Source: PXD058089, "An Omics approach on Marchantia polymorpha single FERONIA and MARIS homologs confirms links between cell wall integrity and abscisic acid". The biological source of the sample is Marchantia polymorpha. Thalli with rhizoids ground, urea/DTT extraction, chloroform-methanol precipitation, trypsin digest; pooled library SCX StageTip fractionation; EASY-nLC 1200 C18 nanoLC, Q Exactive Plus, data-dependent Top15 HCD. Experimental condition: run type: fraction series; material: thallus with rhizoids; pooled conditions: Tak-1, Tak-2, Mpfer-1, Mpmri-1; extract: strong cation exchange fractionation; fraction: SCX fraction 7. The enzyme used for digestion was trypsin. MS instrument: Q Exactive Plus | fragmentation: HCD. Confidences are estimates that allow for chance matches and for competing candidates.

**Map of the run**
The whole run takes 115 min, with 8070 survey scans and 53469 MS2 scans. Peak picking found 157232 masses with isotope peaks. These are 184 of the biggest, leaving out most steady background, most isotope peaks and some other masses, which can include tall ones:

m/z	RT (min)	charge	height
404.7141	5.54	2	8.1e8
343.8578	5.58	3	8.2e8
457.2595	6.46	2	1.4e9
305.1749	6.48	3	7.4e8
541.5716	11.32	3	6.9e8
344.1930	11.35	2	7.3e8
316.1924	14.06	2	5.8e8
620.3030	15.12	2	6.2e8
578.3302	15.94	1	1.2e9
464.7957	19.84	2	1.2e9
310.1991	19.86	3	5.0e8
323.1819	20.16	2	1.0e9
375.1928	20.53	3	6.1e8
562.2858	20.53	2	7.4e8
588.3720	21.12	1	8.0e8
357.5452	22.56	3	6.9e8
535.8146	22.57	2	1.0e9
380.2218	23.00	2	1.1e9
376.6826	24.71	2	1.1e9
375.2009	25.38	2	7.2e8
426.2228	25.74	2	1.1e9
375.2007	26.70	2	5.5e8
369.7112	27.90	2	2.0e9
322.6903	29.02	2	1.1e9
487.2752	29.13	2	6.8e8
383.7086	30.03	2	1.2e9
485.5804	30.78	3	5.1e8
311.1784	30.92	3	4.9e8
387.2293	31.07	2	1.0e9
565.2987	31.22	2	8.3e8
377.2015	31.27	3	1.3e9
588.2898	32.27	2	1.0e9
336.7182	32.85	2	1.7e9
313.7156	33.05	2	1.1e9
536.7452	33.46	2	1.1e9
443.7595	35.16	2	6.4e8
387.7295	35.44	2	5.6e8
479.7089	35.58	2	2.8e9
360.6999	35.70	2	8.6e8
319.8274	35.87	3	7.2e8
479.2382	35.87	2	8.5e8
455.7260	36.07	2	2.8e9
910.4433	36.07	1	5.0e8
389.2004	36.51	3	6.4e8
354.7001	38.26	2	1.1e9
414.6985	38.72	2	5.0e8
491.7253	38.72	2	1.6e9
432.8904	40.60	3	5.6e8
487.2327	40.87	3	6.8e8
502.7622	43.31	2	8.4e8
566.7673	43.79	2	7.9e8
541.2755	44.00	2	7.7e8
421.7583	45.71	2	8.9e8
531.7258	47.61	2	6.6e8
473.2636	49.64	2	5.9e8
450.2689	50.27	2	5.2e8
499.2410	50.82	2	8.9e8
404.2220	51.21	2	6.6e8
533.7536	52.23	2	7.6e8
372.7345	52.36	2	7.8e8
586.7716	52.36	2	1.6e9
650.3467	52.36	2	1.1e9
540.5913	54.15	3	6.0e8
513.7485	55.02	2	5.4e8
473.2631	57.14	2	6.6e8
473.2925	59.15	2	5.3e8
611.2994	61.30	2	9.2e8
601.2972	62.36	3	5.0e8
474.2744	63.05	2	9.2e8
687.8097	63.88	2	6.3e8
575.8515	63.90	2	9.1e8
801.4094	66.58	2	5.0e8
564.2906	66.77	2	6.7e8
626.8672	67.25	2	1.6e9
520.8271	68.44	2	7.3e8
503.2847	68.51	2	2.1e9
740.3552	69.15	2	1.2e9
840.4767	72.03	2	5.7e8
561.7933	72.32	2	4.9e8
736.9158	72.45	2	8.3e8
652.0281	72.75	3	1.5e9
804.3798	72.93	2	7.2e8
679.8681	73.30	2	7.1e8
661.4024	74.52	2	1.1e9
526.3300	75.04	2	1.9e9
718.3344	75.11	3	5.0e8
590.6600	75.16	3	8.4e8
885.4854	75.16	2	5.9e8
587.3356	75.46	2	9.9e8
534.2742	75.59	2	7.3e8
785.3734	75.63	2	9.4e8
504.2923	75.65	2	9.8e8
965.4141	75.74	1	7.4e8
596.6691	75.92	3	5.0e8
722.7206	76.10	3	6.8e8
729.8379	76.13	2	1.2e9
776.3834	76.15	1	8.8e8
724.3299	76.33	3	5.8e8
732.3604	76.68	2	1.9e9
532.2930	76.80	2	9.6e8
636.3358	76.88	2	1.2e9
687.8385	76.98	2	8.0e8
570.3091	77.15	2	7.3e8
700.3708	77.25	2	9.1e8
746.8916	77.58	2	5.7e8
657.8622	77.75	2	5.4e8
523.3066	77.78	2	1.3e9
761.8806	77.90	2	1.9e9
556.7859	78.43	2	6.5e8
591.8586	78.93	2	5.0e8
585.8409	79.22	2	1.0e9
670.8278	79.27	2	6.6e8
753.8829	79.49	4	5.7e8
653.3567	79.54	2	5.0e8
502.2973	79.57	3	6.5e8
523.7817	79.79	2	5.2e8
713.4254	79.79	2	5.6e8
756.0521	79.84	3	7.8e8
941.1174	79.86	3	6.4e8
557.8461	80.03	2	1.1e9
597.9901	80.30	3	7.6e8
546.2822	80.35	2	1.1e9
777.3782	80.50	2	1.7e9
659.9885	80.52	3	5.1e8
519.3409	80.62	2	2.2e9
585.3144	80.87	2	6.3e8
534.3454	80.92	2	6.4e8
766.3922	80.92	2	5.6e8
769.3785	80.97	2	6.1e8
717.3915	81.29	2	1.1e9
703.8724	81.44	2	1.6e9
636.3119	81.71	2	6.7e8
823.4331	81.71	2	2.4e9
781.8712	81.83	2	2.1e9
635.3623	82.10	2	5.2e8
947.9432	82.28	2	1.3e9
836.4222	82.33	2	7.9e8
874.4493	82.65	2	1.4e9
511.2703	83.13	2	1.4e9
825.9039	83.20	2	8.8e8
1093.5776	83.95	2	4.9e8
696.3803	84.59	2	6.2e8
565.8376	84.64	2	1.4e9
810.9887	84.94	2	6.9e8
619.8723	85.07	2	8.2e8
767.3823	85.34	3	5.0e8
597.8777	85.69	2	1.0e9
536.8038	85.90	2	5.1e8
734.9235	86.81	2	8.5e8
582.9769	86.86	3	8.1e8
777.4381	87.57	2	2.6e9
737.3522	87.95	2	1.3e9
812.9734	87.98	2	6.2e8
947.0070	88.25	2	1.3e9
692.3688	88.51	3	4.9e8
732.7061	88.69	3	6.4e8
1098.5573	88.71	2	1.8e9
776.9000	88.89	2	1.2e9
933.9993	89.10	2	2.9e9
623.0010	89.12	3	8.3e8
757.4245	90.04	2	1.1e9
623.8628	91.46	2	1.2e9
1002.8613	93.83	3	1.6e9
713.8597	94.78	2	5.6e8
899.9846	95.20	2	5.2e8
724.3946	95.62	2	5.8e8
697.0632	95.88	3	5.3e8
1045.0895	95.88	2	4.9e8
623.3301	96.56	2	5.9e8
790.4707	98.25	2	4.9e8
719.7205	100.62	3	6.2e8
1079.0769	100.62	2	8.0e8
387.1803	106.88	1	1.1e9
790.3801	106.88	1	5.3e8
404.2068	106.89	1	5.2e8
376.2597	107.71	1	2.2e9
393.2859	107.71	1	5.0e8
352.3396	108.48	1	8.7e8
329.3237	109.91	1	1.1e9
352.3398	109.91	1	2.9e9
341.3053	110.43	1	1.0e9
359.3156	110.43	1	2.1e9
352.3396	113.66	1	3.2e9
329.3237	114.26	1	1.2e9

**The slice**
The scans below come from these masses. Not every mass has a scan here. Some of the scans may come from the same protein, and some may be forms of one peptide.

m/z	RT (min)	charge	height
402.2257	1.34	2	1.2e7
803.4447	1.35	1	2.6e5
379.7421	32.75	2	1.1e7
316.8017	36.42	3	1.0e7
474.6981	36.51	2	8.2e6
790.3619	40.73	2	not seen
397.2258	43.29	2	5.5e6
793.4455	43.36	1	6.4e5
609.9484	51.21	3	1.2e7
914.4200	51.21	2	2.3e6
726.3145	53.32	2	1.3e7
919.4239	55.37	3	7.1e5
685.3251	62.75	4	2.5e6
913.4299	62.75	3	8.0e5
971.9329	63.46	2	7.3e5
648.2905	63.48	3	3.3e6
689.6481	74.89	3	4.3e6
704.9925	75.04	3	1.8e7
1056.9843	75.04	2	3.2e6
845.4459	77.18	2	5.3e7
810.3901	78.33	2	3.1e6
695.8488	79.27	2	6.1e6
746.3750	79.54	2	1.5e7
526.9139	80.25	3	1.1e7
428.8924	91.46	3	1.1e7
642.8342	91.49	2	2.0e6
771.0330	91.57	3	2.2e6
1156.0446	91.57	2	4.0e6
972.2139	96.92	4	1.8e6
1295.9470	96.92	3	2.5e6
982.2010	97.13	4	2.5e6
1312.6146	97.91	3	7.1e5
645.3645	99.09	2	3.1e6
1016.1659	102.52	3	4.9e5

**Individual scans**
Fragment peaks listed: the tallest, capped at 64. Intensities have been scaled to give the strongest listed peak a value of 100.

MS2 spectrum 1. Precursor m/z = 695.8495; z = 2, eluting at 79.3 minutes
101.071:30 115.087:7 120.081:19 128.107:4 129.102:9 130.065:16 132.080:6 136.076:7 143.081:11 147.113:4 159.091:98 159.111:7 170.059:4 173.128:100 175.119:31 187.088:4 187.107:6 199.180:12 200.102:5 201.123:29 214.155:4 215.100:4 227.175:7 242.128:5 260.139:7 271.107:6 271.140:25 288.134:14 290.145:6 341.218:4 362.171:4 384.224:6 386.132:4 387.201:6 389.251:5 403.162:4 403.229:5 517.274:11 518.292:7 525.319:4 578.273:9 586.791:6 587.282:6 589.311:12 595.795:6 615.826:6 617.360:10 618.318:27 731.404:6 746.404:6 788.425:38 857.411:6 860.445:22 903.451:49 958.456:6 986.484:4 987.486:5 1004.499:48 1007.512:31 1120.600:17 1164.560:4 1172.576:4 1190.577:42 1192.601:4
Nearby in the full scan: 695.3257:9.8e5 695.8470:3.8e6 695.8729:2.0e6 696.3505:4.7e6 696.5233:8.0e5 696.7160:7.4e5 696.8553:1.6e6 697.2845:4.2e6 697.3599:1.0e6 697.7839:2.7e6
Possible sequences:
1. TVWTDGLTNLDR, probability 99%
From: Ribulose bisphosphate carboxylase large chain (rbcL, P06292)
Marked peaks:
175.119,y1
290.145,y2
403.229,y3
517.274,y4
618.318,y5
731.404,y6
788.425,y7
903.451,y8
1004.499,y9
1190.577,y10
595.795,y10++
201.123,b2
387.201,b3
986.484,y9-H2O
1172.576,y10-H2O
586.791,y10-H2O++
587.282,y10-NH3++
173.128,a2
260.139,internal WT-CO
288.134,internal WT
403.162,internal WTD
159.091,imm. W
987.486,y9-H2O M+1

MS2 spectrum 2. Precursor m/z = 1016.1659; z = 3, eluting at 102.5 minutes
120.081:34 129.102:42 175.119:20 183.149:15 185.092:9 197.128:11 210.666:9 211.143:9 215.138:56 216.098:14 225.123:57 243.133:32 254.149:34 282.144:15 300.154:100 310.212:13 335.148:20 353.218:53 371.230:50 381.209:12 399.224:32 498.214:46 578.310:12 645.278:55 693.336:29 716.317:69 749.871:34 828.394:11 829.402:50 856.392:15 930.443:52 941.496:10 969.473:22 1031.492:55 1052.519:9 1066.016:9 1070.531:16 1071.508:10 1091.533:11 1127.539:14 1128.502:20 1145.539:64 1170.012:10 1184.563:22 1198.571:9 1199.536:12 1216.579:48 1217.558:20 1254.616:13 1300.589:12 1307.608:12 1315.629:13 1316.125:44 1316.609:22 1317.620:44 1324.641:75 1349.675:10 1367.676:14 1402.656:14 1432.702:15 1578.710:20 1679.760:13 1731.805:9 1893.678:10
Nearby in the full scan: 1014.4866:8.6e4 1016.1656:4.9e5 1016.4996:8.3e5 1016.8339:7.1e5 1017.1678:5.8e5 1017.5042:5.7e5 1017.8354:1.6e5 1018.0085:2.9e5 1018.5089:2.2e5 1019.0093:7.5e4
Possible sequences:
1. ELGVPIVMHDYLTGGFTANTTLAFYC(cam)R, probability 99%
From: a variant or close relative of Ribulose bisphosphate carboxylase large chain (rbcL, P06292)
Marked peaks:
175.119,y1
335.148,y2
498.214,y3
645.278,y4
716.317,y5
829.402,y6
930.443,y7
1031.492,y8
1145.539,y9
1216.579,y10
1317.620,y11
1578.710,y14
1679.760,y15
1170.012,y20++
1324.641,y23++
1402.656,y25++
243.133,b2
300.154,b3
399.224,b4
1254.616,b11
1367.676,b12
1127.539,y9-H2O
1128.502,y9-NH3
1198.571,y10-H2O
1199.536,y10-NH3
1300.589,y11-NH3
969.473,y17-H2O++
1315.629,y23-H2O++
1316.125,y23-NH3++
225.123,b2-H2O
282.144,b3-H2O
381.209,b4-H2O
1349.675,b12-H2O
215.138,a2
371.230,a4
183.149,internal PI-CO
197.128,internal VP
211.143,internal PI
216.098,internal NT
254.149,internal GVP
310.212,internal VPI
578.310,internal PIVMH
693.336,internal PIVMHD
120.081,imm. F

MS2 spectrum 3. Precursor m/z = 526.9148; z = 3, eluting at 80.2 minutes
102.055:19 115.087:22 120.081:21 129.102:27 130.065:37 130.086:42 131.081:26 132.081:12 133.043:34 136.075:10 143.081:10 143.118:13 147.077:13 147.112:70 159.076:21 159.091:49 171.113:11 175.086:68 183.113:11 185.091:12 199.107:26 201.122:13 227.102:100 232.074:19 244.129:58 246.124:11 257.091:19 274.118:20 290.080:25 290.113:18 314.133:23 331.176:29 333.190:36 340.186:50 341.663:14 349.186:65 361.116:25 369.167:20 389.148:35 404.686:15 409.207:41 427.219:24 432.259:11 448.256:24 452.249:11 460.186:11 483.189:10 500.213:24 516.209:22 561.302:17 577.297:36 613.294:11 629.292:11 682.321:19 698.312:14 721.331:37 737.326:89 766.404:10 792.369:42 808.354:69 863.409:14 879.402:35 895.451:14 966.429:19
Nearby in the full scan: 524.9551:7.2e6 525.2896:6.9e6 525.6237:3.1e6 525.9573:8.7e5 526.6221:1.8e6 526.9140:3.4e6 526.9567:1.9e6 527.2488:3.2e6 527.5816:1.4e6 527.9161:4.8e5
Possible sequences:
1. WSPELSAAC(cam)EVW(ox)K, probability 75%
2. another sequence or form, probability 25%
From: a variant or close relative of Ribulose bisphosphate carboxylase large chain (rbcL, P06292), if the peptide is right
Marked peaks:
147.112,y1
349.186,y2
448.256,y3
577.297,y4
737.326,y5
369.167,y5++
404.686,y6++
879.402,y7
966.429,y8
274.118,b2
500.213,b4
613.294,b5
129.102,y1-H2O
130.086,y1-NH3
331.176,y2-H2O
682.321,b6-H2O
246.124,a2
314.133,internal SPE
340.186,internal PEL
361.116,internal AC(cam)E
389.148,internal C(cam)EV
427.219,internal SPEL
460.186,internal AC(cam)EV
102.055,imm. E
133.043,imm. C(cam)
159.091,imm. W

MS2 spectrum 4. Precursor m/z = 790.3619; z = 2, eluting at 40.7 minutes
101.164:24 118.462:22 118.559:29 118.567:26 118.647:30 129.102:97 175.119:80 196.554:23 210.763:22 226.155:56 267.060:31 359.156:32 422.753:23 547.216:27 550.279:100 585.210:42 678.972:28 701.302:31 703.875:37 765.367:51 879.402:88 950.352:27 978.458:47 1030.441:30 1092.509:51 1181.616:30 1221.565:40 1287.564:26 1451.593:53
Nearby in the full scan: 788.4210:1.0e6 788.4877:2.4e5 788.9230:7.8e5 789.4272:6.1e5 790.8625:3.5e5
Possible sequences:
1. KDDENVNSQPFMR, probability 99%
From: Ribulose bisphosphate carboxylase large chain (rbcL, P06292)
Marked peaks:
175.119,y1
550.279,y4
765.367,y6
879.402,y7
1092.509,y9
1221.565,y10
1451.593,y12
359.156,b3
701.302,b6
1030.441,b9
585.210,b5-NH3

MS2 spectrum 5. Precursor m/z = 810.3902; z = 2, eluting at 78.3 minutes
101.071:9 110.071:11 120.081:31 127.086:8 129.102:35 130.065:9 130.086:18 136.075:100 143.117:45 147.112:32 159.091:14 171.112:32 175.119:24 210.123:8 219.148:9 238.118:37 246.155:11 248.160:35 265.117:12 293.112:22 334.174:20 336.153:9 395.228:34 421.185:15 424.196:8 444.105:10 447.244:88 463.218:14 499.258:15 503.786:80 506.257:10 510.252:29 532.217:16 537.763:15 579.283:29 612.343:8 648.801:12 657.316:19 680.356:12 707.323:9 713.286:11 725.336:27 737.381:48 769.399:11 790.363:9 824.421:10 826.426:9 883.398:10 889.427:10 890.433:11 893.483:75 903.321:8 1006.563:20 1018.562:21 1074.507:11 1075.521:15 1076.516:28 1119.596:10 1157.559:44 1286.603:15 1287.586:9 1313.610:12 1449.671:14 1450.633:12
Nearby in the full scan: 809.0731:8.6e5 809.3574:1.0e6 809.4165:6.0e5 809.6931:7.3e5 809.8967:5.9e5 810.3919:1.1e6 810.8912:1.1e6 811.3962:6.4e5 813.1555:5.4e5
Possible sequences:
1. AVYEC(triox)LRGGLDFTK, probability 90%
From: Ribulose bisphosphate carboxylase large chain (rbcL, P06292)
Marked peaks:
147.112,y1
248.160,y2
395.228,y3
510.252,y4
680.356,y6
737.381,y7
893.483,y8
447.244,y8++
1006.563,y9
503.786,y9++
1157.559,y10
579.283,y10++
1286.603,y11
1449.671,y12
725.336,y12++
171.112,b2
334.174,b3
463.218,b4
883.398,b7
129.102,y1-H2O
130.086,y1-NH3
143.117,a2
265.117,internal YE-CO
293.112,internal YE
421.185,internal C(triox)LR
444.105,internal YEC(triox)
120.081,imm. F
136.075,imm. Y

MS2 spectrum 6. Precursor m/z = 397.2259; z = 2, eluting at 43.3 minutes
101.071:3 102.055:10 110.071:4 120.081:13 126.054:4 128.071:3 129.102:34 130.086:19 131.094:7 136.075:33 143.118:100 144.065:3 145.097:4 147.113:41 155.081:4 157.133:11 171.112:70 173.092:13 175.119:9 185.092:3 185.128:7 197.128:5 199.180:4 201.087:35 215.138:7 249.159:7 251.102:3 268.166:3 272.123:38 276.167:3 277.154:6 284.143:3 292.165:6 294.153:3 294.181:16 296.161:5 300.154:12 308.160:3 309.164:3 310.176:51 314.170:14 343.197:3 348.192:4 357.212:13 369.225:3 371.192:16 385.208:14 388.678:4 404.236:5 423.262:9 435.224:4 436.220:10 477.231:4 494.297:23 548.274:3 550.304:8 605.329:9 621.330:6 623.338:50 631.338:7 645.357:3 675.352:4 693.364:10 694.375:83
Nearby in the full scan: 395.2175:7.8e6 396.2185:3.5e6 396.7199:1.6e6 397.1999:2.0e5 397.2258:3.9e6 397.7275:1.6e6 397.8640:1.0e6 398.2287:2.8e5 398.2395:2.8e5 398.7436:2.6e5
Possible sequences:
1. VAEAIYK, probability 99%
From: Ribulose bisphosphate carboxylase large chain (rbcL, P06292)
Marked peaks:
147.113,y1
310.176,y2
423.262,y3
494.297,y4
623.338,y5
694.375,y6
171.112,b2
300.154,b3
371.192,b4
129.102,y1-H2O
130.086,y1-NH3
292.165,y2-H2O
605.329,y5-H2O
143.118,a2
343.197,a4
157.133,internal AI-CO
173.092,internal AE-CO
185.128,internal AI
201.087,internal AE
249.159,internal IY-CO
272.123,internal AEA
277.154,internal IY
296.161,internal EAI-H2O
314.170,internal EAI
348.192,internal AIY
385.208,internal AEAI
477.231,internal EAIY
102.055,imm. E
136.075,imm. Y

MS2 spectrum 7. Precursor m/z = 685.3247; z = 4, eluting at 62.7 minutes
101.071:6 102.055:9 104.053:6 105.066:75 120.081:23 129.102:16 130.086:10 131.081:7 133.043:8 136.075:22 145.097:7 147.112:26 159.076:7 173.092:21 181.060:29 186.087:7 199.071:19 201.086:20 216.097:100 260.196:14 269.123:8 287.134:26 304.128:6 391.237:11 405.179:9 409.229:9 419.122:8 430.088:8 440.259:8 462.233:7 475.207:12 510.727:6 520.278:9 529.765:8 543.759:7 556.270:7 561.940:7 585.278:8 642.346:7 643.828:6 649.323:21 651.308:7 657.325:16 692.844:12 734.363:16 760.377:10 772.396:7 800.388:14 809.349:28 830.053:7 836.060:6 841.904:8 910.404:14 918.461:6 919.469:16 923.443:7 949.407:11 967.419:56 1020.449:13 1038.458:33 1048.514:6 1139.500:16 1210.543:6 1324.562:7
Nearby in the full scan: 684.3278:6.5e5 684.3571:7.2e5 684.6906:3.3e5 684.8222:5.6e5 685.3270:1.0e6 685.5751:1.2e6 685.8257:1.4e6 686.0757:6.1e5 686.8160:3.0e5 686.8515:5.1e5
Possible sequences:
1. SQAETGEIKGHYLNATAGTC(cam)EEMLK, probability 99%
From: Ribulose bisphosphate carboxylase large chain (rbcL, P06292)
Marked peaks:
147.112,y1
260.196,y2
391.237,y3
520.278,y4
649.323,y5
809.349,y6
405.179,y6++
910.404,y7
967.419,y8
1038.458,y9
1139.500,y10
1210.543,y11
216.097,b2
287.134,b3
651.308,b12++
800.388,b15++
129.102,y1-H2O
130.086,y1-NH3
949.407,y8-H2O
475.207,y8-H2O++
1020.449,y9-H2O
510.727,y9-H2O++
199.071,b2-NH3
269.123,b3-H2O
841.904,b16-H2O++
131.081,internal TG-CO
145.097,internal AT-CO
159.076,internal TG
173.092,internal AT
186.087,internal NA
201.086,internal AE
419.122,internal C(cam)EE
462.233,internal YLNA
101.071,imm. Q
102.055,imm. E
104.053,imm. M
133.043,imm. C(cam)
136.075,imm. Y

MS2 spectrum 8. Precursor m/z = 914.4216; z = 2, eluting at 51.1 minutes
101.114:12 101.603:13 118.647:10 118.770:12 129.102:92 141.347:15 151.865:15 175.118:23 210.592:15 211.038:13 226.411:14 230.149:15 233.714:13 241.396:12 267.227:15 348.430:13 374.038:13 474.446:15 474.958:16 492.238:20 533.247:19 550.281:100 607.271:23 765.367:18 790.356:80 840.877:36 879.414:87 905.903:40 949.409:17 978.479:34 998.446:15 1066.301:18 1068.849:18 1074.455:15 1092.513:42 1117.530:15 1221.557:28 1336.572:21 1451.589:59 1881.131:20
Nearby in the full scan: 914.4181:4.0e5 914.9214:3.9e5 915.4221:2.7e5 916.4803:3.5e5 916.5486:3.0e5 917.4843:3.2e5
Compared with scan 4, the neutral mass is about 248.12 Da heavier. Shared peaks include scan 4's y1, y4, y6, y7, y9, y10 and y12. Shifted by that mass: scan 4's b3 to 607.271 (b5 here), b6 to 949.409 (b8 here).
Possible sequences:
1. FTKDDENVNSQPFMR, probability 99%
From: Ribulose bisphosphate carboxylase large chain (rbcL, P06292)
Marked peaks:
175.118,y1
550.281,y4
765.367,y6
879.414,y7
978.479,y8
1092.513,y9
1221.557,y10
1336.572,y11
1451.589,y12
790.356,y13++
840.877,y14++
492.238,b4
607.271,b5
949.409,b8
533.247,y4-NH3
905.903,precursor-NH3++
230.149,internal TK

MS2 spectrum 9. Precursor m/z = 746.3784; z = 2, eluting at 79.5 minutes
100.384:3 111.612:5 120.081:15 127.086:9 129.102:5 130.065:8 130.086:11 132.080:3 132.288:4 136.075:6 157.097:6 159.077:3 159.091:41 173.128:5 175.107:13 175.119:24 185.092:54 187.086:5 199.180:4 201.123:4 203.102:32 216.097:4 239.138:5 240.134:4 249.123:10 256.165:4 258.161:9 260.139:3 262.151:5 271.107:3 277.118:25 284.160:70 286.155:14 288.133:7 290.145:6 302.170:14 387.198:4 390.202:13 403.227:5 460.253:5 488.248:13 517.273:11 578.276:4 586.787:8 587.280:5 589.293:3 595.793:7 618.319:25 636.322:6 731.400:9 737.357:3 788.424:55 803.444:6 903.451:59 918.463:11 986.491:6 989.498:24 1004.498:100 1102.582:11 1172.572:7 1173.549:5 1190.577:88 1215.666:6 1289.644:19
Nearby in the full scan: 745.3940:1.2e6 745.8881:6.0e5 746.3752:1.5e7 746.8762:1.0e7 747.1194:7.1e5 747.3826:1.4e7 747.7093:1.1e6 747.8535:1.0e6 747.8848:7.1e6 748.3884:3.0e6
Compared with scan 1, this peptide measures about 101.06 Da heavier. Recurring here: that scan's y4, y5, y6, y7, y8, y9, y10 and y10++. Moved by the same mass: that scan's b3 to 488.248 (b4 here).
Possible sequences:
1. TTVWTDGLTNLDR, probability 99%
From: Ribulose bisphosphate carboxylase large chain (rbcL, P06292)
Marked peaks:
175.119,y1
290.145,y2
403.227,y3
517.273,y4
618.319,y5
731.400,y6
788.424,y7
903.451,y8
1004.498,y9
1190.577,y10
595.793,y10++
1289.644,y11
203.102,b2
302.170,b3
488.248,b4
589.293,b5
986.491,y9-H2O
1172.572,y10-H2O
1173.549,y10-NH3
586.787,y10-H2O++
587.280,y10-NH3++
636.322,y11-H2O++
185.092,b2-H2O
284.160,b3-H2O
175.107,a2
460.253,a4
173.128,internal TV-CO
201.123,internal TV
216.097,internal TN
258.161,internal VW-CO
260.139,internal WT-CO
286.155,internal VW
288.133,internal WT
159.091,imm. W

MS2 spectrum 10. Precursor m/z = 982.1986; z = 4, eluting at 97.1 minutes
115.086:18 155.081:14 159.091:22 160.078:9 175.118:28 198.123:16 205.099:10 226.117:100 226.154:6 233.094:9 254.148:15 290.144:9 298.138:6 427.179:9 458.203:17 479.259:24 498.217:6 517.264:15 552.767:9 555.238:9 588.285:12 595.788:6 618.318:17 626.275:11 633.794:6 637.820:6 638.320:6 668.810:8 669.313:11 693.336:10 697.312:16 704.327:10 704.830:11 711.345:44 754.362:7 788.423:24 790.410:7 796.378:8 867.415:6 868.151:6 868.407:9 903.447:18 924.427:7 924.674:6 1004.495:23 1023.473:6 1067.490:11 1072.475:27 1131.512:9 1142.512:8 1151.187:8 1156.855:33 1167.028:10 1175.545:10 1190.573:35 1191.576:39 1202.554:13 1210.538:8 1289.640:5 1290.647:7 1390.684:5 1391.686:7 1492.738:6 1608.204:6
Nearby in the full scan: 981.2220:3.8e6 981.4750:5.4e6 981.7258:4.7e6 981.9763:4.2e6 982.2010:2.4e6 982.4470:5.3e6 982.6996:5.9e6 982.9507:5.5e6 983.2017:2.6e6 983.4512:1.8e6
Possible sequences:
1. MTPQPGVPAEEAGAAVAAESSTGTWTTVWTDGLTNLDR, carrying a calcium ion in place of two protons (+37.947 Da) at an undetermined site, probability 40%
2. another sequence or form, probability 60%
From: a variant or close relative of Ribulose bisphosphate carboxylase large chain (rbcL, P06292), if the peptide is right
Marked peaks:
175.118,y1
290.144,y2
618.318,y5
788.423,y7
903.447,y8
1004.495,y9
1190.573,y10
595.788,y10++
1289.640,y11
1390.684,y12
1210.538,y22++
1608.204,y31++
233.094,b2
458.203,b4
711.345,b7
693.336,b7-H2O
205.099,a2
254.148,internal PGV
298.138,internal PAE
427.179,internal PAEE
479.259,internal PQPGV
498.217,internal PAEEA
555.238,internal PAEEAG
159.091,imm. W
1191.576,y10 M+1
1290.647,y11 M+1
1391.686,y12 M+1

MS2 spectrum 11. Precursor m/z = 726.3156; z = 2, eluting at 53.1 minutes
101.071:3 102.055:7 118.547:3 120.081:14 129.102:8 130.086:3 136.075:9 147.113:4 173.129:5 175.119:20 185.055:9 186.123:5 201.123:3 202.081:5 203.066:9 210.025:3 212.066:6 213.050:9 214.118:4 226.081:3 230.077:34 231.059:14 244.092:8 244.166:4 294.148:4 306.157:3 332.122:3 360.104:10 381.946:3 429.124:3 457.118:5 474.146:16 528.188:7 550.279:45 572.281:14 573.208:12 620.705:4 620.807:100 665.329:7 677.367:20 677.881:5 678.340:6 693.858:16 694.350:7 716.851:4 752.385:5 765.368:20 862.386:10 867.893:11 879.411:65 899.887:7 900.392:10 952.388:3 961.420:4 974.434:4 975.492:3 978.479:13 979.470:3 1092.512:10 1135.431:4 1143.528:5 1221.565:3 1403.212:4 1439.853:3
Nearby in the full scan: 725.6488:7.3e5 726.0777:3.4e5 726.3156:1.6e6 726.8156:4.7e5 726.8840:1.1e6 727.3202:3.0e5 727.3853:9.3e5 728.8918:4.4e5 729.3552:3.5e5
Relative to scan 4, this peptide measures about 128.09 Da lighter. The peaks in common include that scan's y1, y4, y6, y7, y9 and y10. Moved by the same mass: scan 4's b3 to 231.059 (b2 here), b6 to 573.208 (b5 here).
Possible sequences:
1. DDENVNSQPFMR, probability 99%
From: Ribulose bisphosphate carboxylase large chain (rbcL, P06292)
Marked peaks:
175.119,y1
306.157,y2
550.279,y4
678.340,y5
765.368,y6
879.411,y7
978.479,y8
1092.512,y9
1221.565,y10
231.059,b2
360.104,b3
474.146,b4
573.208,b5
862.386,y7-NH3
213.050,b2-H2O
457.118,b4-NH3
203.066,a2
186.123,internal NV-CO
202.081,internal NS
214.118,internal NV
226.081,internal EN-H2O
244.092,internal EN
101.071,imm. Q
102.055,imm. E
120.081,imm. F

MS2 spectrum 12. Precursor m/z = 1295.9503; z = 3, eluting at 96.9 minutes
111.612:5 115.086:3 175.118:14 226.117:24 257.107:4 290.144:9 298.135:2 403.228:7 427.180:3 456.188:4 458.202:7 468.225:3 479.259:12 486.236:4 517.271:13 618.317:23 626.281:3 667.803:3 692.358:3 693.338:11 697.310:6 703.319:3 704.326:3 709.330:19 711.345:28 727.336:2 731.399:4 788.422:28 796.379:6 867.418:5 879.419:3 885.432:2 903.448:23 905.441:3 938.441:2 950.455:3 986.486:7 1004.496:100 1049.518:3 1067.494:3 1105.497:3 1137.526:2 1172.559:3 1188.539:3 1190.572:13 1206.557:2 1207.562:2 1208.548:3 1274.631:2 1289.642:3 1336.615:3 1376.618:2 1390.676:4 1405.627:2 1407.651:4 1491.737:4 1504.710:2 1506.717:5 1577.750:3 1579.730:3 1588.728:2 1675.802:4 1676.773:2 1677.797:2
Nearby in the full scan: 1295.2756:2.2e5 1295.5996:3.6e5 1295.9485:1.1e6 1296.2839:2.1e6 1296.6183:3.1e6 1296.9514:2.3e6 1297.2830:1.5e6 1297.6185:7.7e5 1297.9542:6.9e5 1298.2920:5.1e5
Possible sequences:
1. M(ox)T(-h2o)PQPGVPAEEAGAAVAAESSTGTWTTVWTDGLTNLDR, probability 40%
2. M(ox)TPQPGVPAEE(-h2o)AGAAVAAESSTGTWTTVWTDGLTNLDR, probability 20%
3. M(ox)TPQPGVPAE(-h2o)EAGAAVAAESSTGTWTTVWTDGLTNLDR, probability 20%
4. another sequence or form, probability 20%
From: a variant or close relative of Ribulose bisphosphate carboxylase large chain (rbcL, P06292), if the peptide is right
Marked peaks (top candidate):
175.118,y1
290.144,y2
403.228,y3
517.271,y4
618.317,y5
731.399,y6
788.422,y7
903.448,y8
1004.496,y9
1190.572,y10
1289.642,y11
1491.737,y13
456.188,b4
709.330,b7
1405.627,b15
1504.710,b16
885.432,y8-H2O
986.486,y9-H2O
1172.559,y10-H2O
1188.539,b12-H2O
226.117,internal PQ
298.135,internal PAE
427.180,internal PAEE
479.259,internal PQPGV

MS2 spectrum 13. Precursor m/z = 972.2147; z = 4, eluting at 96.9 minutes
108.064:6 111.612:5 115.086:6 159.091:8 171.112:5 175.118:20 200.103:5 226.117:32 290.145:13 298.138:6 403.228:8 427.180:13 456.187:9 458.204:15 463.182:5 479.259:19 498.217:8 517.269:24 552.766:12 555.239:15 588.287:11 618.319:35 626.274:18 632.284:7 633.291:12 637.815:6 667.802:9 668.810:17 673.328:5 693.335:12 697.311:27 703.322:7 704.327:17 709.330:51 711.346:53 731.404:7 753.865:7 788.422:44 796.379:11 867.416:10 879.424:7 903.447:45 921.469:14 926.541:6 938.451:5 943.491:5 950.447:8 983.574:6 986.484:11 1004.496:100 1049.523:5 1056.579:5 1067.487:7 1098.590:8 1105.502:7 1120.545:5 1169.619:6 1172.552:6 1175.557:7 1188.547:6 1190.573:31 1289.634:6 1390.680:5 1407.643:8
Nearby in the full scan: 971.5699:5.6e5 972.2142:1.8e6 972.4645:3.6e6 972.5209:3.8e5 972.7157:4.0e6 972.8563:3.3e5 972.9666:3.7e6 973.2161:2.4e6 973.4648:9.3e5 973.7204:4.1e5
Possible sequences:
1. M(ox)T(-h2o)PQPGVPAEEAGAAVAAESSTGTWTTVWTDGLTNLDR, probability 30%
2. another sequence or form, probability 70%
From: a variant or close relative of Ribulose bisphosphate carboxylase large chain (rbcL, P06292), if the peptide is right
Marked peaks:
175.118,y1
290.145,y2
403.228,y3
517.269,y4
618.319,y5
731.404,y6
788.422,y7
903.447,y8
1004.496,y9
1190.573,y10
1289.634,y11
1390.680,y12
456.187,b4
709.330,b7
986.484,y9-H2O
1172.552,y10-H2O
171.112,internal AV
200.103,internal AGA
226.117,internal PQ
298.138,internal PAE
427.180,internal PAEE
479.259,internal PQPGV
498.217,internal PAEEA
555.239,internal PAEEAG
159.091,imm. W

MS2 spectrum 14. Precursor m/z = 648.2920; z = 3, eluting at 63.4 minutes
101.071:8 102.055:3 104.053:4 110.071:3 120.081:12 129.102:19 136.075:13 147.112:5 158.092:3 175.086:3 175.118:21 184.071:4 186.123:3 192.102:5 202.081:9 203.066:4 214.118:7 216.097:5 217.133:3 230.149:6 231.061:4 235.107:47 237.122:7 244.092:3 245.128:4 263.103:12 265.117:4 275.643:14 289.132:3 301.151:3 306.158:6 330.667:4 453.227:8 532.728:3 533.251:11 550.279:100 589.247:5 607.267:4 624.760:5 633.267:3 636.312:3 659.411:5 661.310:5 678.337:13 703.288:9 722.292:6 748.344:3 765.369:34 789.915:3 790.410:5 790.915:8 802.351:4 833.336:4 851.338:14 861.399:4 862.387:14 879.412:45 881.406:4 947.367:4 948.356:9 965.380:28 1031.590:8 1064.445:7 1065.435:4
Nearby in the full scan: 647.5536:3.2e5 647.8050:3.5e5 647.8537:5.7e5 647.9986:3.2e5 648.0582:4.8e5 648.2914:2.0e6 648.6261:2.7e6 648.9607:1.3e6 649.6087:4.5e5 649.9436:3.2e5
Compared with scan 8, the neutral mass is about 115.03 Da heavier. The peaks in common include scan 8's y1, y4, y6 and y7. Moved by the same mass: scan 8's b4 to 607.267 (b5 here), b5 to 722.292 (b6 here), b8 to 1064.445 (b9 here).
Possible sequences:
1. DFTKDDENVNSQPFMR, probability 99%
From: Ribulose bisphosphate carboxylase large chain (rbcL, P06292)
Marked peaks:
175.118,y1
306.158,y2
453.227,y3
550.279,y4
275.643,y4++
678.337,y5
765.369,y6
879.412,y7
263.103,b2
607.267,b5
722.292,b6
851.338,b7
965.380,b8
1064.445,b9
532.728,b9++
633.267,b11++
158.092,y1-NH3
289.132,y2-NH3
533.251,y4-NH3
661.310,y5-NH3
748.344,y6-NH3
861.399,y7-H2O
862.387,y7-NH3
833.336,b7-H2O
947.367,b8-H2O
948.356,b8-NH3
235.107,a2
184.071,internal NS-H2O
186.123,internal NV-CO
202.081,internal NS
203.066,internal DD-CO
214.118,internal NV
216.097,internal SQ
217.133,internal PF-CO
230.149,internal TK
231.061,internal DD
244.092,internal EN
245.128,internal PF
301.151,internal VNS
101.071,imm. Q
102.055,imm. E
104.053,imm. M
120.081,imm. F

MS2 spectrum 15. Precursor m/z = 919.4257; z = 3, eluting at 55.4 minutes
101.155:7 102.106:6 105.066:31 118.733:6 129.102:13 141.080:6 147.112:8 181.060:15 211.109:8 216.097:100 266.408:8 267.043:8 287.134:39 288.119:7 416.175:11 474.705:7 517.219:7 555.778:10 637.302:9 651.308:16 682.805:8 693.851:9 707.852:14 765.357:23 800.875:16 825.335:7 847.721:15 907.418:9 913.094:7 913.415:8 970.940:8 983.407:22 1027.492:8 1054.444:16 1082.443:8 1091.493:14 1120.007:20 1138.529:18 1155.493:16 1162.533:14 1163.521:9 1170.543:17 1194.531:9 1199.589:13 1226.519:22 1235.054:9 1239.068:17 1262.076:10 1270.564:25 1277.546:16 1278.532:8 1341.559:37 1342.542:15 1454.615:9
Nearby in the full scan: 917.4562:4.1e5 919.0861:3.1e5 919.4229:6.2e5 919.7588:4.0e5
Possible sequences:
1. SQAETGEIKGHYLN(deam)ATAGTC(cam)EEM(ox)LK via the M+1 peak, probability 90%
From: Ribulose bisphosphate carboxylase large chain (rbcL, P06292)
Marked peaks:
147.112,y1
825.335,y6
983.407,y8
1054.444,y9
1155.493,y10
1226.519,y11
1341.559,y12
1454.615,y13
1091.493,y19++
1120.007,y20++
1170.543,y21++
1235.054,y22++
1270.564,y23++
216.097,b2
287.134,b3
416.175,b4
517.219,b5
1138.529,b11
651.308,b12++
707.852,b13++
765.357,b14++
800.875,b15++
129.102,y1-H2O
1162.533,y11-CH4SO
1262.076,y23-NH3++
913.094,precursor-H2O+++
913.415,precursor-NH3+++
288.119,internal ETG

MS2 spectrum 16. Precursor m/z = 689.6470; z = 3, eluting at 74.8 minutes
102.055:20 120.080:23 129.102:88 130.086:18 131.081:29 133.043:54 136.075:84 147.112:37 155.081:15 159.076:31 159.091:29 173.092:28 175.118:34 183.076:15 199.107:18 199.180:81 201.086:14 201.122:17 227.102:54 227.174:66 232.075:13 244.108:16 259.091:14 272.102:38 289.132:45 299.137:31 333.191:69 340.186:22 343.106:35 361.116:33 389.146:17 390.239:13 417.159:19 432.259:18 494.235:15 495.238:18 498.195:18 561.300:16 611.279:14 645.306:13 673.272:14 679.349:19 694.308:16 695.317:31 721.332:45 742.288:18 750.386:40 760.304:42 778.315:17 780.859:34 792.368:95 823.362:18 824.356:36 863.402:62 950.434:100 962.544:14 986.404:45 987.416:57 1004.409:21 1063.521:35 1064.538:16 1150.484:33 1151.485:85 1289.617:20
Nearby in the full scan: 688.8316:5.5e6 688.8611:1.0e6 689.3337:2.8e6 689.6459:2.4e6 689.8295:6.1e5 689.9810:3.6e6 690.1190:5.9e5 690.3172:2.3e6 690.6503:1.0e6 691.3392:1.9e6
Possible sequences:
1. EAC(cam)KW(ox)SPELSAAC(cam)EVWK, probability 75%
2. another sequence or form, probability 25%
From: a variant or close relative of Ribulose bisphosphate carboxylase large chain (rbcL, P06292), if the peptide is right
Marked peaks:
147.112,y1
333.191,y2
432.259,y3
561.300,y4
721.332,y5
792.368,y6
863.402,y7
950.434,y8
1063.521,y9
1289.617,y11
645.306,y11++
201.086,b2
361.116,b3
778.315,b6
1004.409,b8
129.102,y1-H2O
130.086,y1-NH3
780.859,y13-H2O++
183.076,b2-H2O
343.106,b3-H2O
673.272,b5-H2O
760.304,b6-H2O
986.404,b8-H2O
102.055,a1
173.092,a2
131.081,internal SA-CO
159.076,internal SA
199.107,internal PE-CO
201.122,internal LS
227.102,internal PE
232.075,internal AC(cam)
289.132,internal C(cam)K
340.186,internal PEL
389.146,internal C(cam)EV
133.043,imm. C(cam)
159.091,imm. W

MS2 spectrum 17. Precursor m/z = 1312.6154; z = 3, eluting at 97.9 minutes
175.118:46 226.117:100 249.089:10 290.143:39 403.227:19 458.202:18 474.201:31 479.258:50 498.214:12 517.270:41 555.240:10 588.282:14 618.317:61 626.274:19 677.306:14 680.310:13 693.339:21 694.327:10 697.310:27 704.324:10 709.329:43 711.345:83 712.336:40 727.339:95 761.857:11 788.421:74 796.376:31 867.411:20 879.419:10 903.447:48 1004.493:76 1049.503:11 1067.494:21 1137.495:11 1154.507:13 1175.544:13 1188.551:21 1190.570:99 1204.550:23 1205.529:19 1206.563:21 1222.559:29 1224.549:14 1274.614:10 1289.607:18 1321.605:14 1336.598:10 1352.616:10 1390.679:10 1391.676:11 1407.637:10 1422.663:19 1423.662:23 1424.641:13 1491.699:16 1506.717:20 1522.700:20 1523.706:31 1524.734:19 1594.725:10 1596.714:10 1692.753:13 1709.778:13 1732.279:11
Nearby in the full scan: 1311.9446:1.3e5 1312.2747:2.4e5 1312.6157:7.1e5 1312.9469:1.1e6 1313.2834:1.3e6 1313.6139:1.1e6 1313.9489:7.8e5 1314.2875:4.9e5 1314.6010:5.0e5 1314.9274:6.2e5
Possible sequences:
1. M(ox)TPQPGVPAEEAGAAVAAESSTGTWTTVW(diox)TDGLTNLDR, probability 35%
2. another sequence or form, probability 65%
From: a variant or close relative of Ribulose bisphosphate carboxylase large chain (rbcL, P06292), if the peptide is right
Marked peaks:
175.118,y1
290.143,y2
403.227,y3
517.270,y4
618.317,y5
788.421,y7
903.447,y8
1004.493,y9
1222.559,y10
1422.663,y12
249.089,b2
474.201,b4
727.339,b7
1224.549,b12
1352.616,b14
1522.700,b16
1204.550,y10-H2O
1205.529,y10-NH3
1596.714,y31-NH3++
709.329,b7-H2O
226.117,internal PQ
479.258,internal PQPGV
498.214,internal PAEEA
555.240,internal PAEEAG
1423.662,y12 M+1
1523.706,b16 M+1

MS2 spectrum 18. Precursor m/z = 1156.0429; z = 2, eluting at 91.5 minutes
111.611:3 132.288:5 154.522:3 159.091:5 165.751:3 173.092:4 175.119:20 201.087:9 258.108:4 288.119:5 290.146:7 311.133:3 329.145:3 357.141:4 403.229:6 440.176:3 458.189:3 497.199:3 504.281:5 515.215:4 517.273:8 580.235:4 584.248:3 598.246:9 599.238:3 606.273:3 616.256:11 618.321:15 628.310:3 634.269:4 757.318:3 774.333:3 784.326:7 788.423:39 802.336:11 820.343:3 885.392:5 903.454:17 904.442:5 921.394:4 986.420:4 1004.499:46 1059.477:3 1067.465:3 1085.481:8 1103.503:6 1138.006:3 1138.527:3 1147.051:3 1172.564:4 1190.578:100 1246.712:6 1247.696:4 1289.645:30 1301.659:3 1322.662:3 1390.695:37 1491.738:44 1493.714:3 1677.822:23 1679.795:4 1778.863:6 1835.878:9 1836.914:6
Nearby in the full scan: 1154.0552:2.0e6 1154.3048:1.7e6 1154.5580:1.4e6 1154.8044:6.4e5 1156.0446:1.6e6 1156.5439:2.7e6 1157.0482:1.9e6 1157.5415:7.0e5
Against scan 9, the neutral mass is about 819.33 Da heavier. Recurring here: scan 9's y3, y4, y5, y7, y8, y9, y10 and y11.
Possible sequences:
1. AESSTGTWTTVWTDGLTNLDR, probability 99%
From: Ribulose bisphosphate carboxylase large chain (rbcL, P06292)
Marked peaks:
175.119,y1
290.146,y2
403.229,y3
517.273,y4
618.321,y5
788.423,y7
903.454,y8
1004.499,y9
1190.578,y10
1289.645,y11
1390.695,y12
1491.738,y13
1677.822,y14
1778.863,y15
1835.878,y16
201.087,b2
288.119,b3
634.269,b7
820.343,b8
921.394,b9
1172.564,y10-H2O
357.141,b4-H2O
458.189,b5-H2O
515.215,b6-H2O
616.256,b7-H2O
802.336,b8-H2O
1103.503,b11-H2O
173.092,a2
606.273,a7
1147.051,precursor-H2O++
159.091,imm. W

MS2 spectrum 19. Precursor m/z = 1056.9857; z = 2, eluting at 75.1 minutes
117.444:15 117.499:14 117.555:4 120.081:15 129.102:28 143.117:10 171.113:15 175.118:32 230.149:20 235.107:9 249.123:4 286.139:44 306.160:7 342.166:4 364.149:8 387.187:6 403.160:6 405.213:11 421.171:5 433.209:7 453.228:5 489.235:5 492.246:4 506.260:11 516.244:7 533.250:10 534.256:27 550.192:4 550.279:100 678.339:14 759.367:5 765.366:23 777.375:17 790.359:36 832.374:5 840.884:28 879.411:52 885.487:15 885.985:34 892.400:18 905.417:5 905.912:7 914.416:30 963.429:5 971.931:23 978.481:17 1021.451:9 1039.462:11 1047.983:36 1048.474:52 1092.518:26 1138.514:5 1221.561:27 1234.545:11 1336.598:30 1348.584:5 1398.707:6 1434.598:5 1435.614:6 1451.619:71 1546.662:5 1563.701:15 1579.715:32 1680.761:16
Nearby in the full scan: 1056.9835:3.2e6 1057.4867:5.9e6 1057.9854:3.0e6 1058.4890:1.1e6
Compared with scan 14, the neutral mass is about 170.10 Da heavier. Recurring here: scan 14's y1, y2, y3, y4, y5, y6 and y7. Moved by the same mass: scan 14's b2 to 433.209 (b4 here), b5 to 777.375 (b7 here), b6 to 892.400 (b8 here), b7 to 1021.451 (b9 here), b9 to 1234.545 (b11 here).
Possible sequences:
1. GLDFTKDDENVNSQPFMR, probability 99%
From: Ribulose bisphosphate carboxylase large chain (rbcL, P06292)
Marked peaks:
175.118,y1
306.160,y2
453.228,y3
550.279,y4
678.339,y5
765.366,y6
879.411,y7
978.481,y8
1092.518,y9
1221.561,y10
1336.598,y11
1451.619,y12
1579.715,y13
790.359,y13++
1680.761,y14
840.884,y14++
914.416,y15++
971.931,y16++
171.113,b2
286.139,b3
433.209,b4
534.256,b5
777.375,b7
892.400,b8
1021.451,b9
1234.545,b11
1348.584,b12
1435.614,b13
1563.701,b14
533.250,y4-NH3
1434.598,y12-NH3
832.374,y14-NH3++
905.417,y15-H2O++
905.912,y15-NH3++
963.429,y16-NH3++
516.244,b5-H2O
759.367,b7-H2O
1546.662,b14-NH3
143.117,a2
405.213,a4
506.260,a5
1047.983,precursor-H2O++
1048.474,precursor-NH3++
230.149,internal TK
249.123,internal FT
364.149,internal DFT
492.246,internal DFTK
120.081,imm. F

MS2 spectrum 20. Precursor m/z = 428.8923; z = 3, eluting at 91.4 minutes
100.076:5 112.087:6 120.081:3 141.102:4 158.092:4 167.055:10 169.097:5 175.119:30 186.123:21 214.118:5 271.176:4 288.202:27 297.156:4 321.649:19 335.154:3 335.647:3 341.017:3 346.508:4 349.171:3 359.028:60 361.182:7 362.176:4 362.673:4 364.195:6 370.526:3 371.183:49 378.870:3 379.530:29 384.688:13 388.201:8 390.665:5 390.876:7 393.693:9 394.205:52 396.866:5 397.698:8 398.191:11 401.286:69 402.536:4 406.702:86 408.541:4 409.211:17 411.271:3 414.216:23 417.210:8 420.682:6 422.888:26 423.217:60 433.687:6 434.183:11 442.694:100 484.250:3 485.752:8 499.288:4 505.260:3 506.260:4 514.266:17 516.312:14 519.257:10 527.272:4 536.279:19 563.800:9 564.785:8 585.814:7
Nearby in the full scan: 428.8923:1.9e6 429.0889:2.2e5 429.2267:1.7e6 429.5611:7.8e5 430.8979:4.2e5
Possible sequences:
1. NVTLGFVDLLR, carrying a calcium ion in place of two protons (+37.947 Da) at an undetermined site, probability 90%
From: a variant or close relative of Ribulose bisphosphate carboxylase large chain (rbcL, P06292)
Marked peaks:
175.119,y1
288.202,y2
401.286,y3
485.752,y8++
536.279,y9++
585.814,y10++
390.876,y10+++
214.118,b2
158.092,y1-NH3
271.176,y2-NH3
527.272,y9-H2O++
297.156,b3-H2O
186.123,a2
422.888,precursor-H2O+++
423.217,precursor-NH3+++
112.087,imm. R-NH3
120.081,imm. F

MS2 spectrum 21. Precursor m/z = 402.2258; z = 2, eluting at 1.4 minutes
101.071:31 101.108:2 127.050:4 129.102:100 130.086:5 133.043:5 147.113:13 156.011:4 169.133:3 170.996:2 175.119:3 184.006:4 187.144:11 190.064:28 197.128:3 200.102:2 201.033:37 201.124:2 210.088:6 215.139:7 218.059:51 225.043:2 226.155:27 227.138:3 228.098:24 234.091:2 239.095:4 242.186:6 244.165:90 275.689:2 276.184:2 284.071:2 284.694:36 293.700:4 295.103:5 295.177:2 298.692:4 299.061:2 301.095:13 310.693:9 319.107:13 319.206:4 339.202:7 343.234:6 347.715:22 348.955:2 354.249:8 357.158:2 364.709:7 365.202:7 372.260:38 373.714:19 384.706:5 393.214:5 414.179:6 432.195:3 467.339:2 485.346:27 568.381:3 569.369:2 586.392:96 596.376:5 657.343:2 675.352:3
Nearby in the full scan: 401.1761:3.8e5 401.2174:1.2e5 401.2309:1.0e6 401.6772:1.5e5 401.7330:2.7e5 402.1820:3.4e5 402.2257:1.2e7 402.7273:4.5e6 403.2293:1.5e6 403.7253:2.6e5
Possible sequences:
1. GC(cam)TIKPK, probability 99%
From: Ribulose bisphosphate carboxylase large chain (rbcL, P06292)
Marked peaks:
147.113,y1
244.165,y2
372.260,y3
485.346,y4
586.392,y5
293.700,y5++
373.714,y6++
218.059,b2
319.107,b3
432.195,b4
657.343,b6
129.102,y1-H2O
130.086,y1-NH3
226.155,y2-H2O
227.138,y2-NH3
354.249,y3-H2O
568.381,y5-H2O
569.369,y5-NH3
284.694,y5-H2O++
364.709,y6-H2O++
365.202,y6-NH3++
301.095,b3-H2O
414.179,b4-H2O
190.064,a2
187.144,internal TI-CO
197.128,internal TI-H2O
215.139,internal TI
242.186,internal IK
343.234,internal TIK
101.108,imm. K
133.043,imm. C(cam)

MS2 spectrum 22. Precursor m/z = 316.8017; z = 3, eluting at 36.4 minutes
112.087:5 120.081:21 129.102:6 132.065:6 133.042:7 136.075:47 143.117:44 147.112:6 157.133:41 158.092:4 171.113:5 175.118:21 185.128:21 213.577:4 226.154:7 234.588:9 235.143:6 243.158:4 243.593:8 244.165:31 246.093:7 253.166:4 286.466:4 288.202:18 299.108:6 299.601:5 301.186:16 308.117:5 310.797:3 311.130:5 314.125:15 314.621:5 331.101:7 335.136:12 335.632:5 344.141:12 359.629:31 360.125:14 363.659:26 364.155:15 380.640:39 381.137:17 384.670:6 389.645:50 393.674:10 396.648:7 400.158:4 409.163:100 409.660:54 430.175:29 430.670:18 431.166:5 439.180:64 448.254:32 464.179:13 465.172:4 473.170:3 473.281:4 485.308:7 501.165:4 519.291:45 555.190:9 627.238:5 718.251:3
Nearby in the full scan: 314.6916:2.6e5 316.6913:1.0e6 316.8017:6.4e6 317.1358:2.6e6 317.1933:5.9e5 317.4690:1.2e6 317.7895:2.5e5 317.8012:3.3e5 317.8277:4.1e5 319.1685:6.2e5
Possible sequences:
1. AVYEC(cam)LR plus a calcium ion in place of two protons (+37.947 Da), site not determined, probability 90%
From: Ribulose bisphosphate carboxylase large chain (rbcL, P06292)
Marked peaks:
175.118,y1
288.202,y2
308.117,y4++
389.645,y5++
439.180,y6++
171.113,b2
501.165,b4
158.092,y1-NH3
299.108,y4-H2O++
299.601,y4-NH3++
380.640,y5-H2O++
430.175,y6-H2O++
430.670,y6-NH3++
143.117,a2
473.170,a4
310.797,precursor-H2O+++
311.130,precursor-NH3+++
112.087,imm. R-NH3
133.042,imm. C(cam)
136.075,imm. Y

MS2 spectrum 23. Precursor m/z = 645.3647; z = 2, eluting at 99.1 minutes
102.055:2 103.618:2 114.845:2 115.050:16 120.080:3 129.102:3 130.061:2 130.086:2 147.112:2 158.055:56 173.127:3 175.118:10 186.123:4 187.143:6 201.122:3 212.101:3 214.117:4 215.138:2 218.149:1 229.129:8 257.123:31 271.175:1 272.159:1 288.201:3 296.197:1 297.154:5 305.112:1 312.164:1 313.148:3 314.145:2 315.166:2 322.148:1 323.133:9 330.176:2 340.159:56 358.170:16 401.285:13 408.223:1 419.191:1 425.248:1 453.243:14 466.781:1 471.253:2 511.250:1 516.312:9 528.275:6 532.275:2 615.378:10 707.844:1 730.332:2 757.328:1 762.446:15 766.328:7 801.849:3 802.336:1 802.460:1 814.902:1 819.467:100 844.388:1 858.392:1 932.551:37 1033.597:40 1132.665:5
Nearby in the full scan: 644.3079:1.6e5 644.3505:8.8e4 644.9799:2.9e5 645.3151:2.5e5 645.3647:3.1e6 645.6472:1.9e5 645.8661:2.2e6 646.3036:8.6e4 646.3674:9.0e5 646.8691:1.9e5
Compared with scan 20, the neutral mass is about 5.06 Da heavier. The peaks in common include scan 20's y1, y2 and y3.
Possible sequences:
1. (carb)-NVTLGFVDLLR, probability 90%
From: a variant or close relative of Ribulose bisphosphate carboxylase large chain (rbcL, P06292)
Marked peaks:
175.118,y1
288.201,y2
401.285,y3
516.312,y4
615.378,y5
762.446,y6
819.467,y7
932.551,y8
466.781,y8++
1033.597,y9
1132.665,y10
158.055,b1
257.123,b2
358.170,b3
471.253,b4
528.275,b5
271.175,y2-NH3
340.159,b3-H2O
453.243,b4-H2O
511.250,b5-NH3
130.061,a1
229.129,a2
330.176,a3
173.127,internal VT-CO
187.143,internal TL-CO
201.122,internal VT
215.138,internal TL
272.159,internal TLG
419.191,internal GFVD
120.080,imm. F

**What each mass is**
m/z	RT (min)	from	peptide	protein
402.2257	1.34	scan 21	GC(cam)TIKPK	rbcL
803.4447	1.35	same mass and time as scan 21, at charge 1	GC(cam)TIKPK	rbcL
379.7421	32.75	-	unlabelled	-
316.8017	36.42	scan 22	AVYEC(cam)LR with a calcium ion in place of two protons (+37.947 Da); the site is not settled	rbcL
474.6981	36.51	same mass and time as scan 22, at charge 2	AVYEC(cam)LR with a calcium ion in place of two protons (+37.947 Da) (unlocalised)	rbcL
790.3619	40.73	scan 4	KDDENVNSQPFMR	rbcL
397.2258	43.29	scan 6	VAEAIYK	rbcL
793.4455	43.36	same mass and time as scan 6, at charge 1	VAEAIYK	rbcL
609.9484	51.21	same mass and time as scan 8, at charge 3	FTKDDENVNSQPFMR	rbcL
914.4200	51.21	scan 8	FTKDDENVNSQPFMR	rbcL
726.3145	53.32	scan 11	DDENVNSQPFMR	rbcL
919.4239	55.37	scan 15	SQAETGEIKGHYLN(deam)ATAGTC(cam)EEM(ox)LK via the M+1 peak	rbcL
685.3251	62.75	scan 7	SQAETGEIKGHYLNATAGTC(cam)EEMLK	rbcL
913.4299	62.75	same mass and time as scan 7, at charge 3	SQAETGEIKGHYLNATAGTC(cam)EEMLK	rbcL
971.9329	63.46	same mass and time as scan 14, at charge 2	DFTKDDENVNSQPFMR	rbcL
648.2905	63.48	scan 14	DFTKDDENVNSQPFMR	rbcL
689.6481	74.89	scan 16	EAC(cam)KW(ox)SPELSAAC(cam)EVWK (uncertain)	a variant or close relative of rbcL, if the peptide is right
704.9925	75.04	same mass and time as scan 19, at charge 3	GLDFTKDDENVNSQPFMR	rbcL
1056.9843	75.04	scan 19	GLDFTKDDENVNSQPFMR	rbcL
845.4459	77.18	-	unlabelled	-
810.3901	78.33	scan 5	AVYEC(triox)LRGGLDFTK	rbcL
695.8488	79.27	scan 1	TVWTDGLTNLDR	rbcL
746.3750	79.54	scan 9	TTVWTDGLTNLDR	rbcL
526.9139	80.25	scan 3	WSPELSAAC(cam)EVW(ox)K (uncertain)	a variant or close relative of rbcL, if the peptide is right
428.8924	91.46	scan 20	NVTLGFVDLLR and a calcium ion in place of two protons (+37.947 Da), position not fixed by the fragments	a variant or close relative of rbcL
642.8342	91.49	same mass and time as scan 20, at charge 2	NVTLGFVDLLR + a calcium ion in place of two protons (+37.947 Da) (site open)	a variant or close relative of rbcL
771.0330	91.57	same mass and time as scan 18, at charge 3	AESSTGTWTTVWTDGLTNLDR	rbcL
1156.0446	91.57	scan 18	AESSTGTWTTVWTDGLTNLDR	rbcL
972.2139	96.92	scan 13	M(ox)T(-h2o)PQPGVPAEEAGAAVAAESSTGTWTTVWTDGLTNLDR (only a guess)	a variant or close relative of rbcL, if the peptide is right
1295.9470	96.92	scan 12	M(ox)T(-h2o)PQPGVPAEEAGAAVAAESSTGTWTTVWTDGLTNLDR (only a guess)	a variant or close relative of rbcL, if the peptide is right
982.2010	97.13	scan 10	MTPQPGVPAEEAGAAVAAESSTGTWTTVWTDGLTNLDR plus a calcium ion in place of two protons (+37.947 Da), site not determined (only a guess)	a variant or close relative of rbcL, if the peptide is right
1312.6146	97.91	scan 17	M(ox)TPQPGVPAEEAGAAVAAESSTGTWTTVW(diox)TDGLTNLDR (only a guess)	a variant or close relative of rbcL, if the peptide is right
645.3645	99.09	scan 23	(carb)-NVTLGFVDLLR	a variant or close relative of rbcL
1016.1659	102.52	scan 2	ELGVPIVMHDYLTGGFTANTTLAFYC(cam)R	a variant or close relative of rbcL

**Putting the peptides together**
- Scans 1, 2, 4, 5, 6, 7, 8, 9, 11, 14, 15, 18, 19, 20, 21, 22 and 23: 15 peptides of Ribulose bisphosphate carboxylase large chain (rbcL, P06292) or of its close relatives. Scans 3, 10, 12, 13, 16 and 17 may belong here too.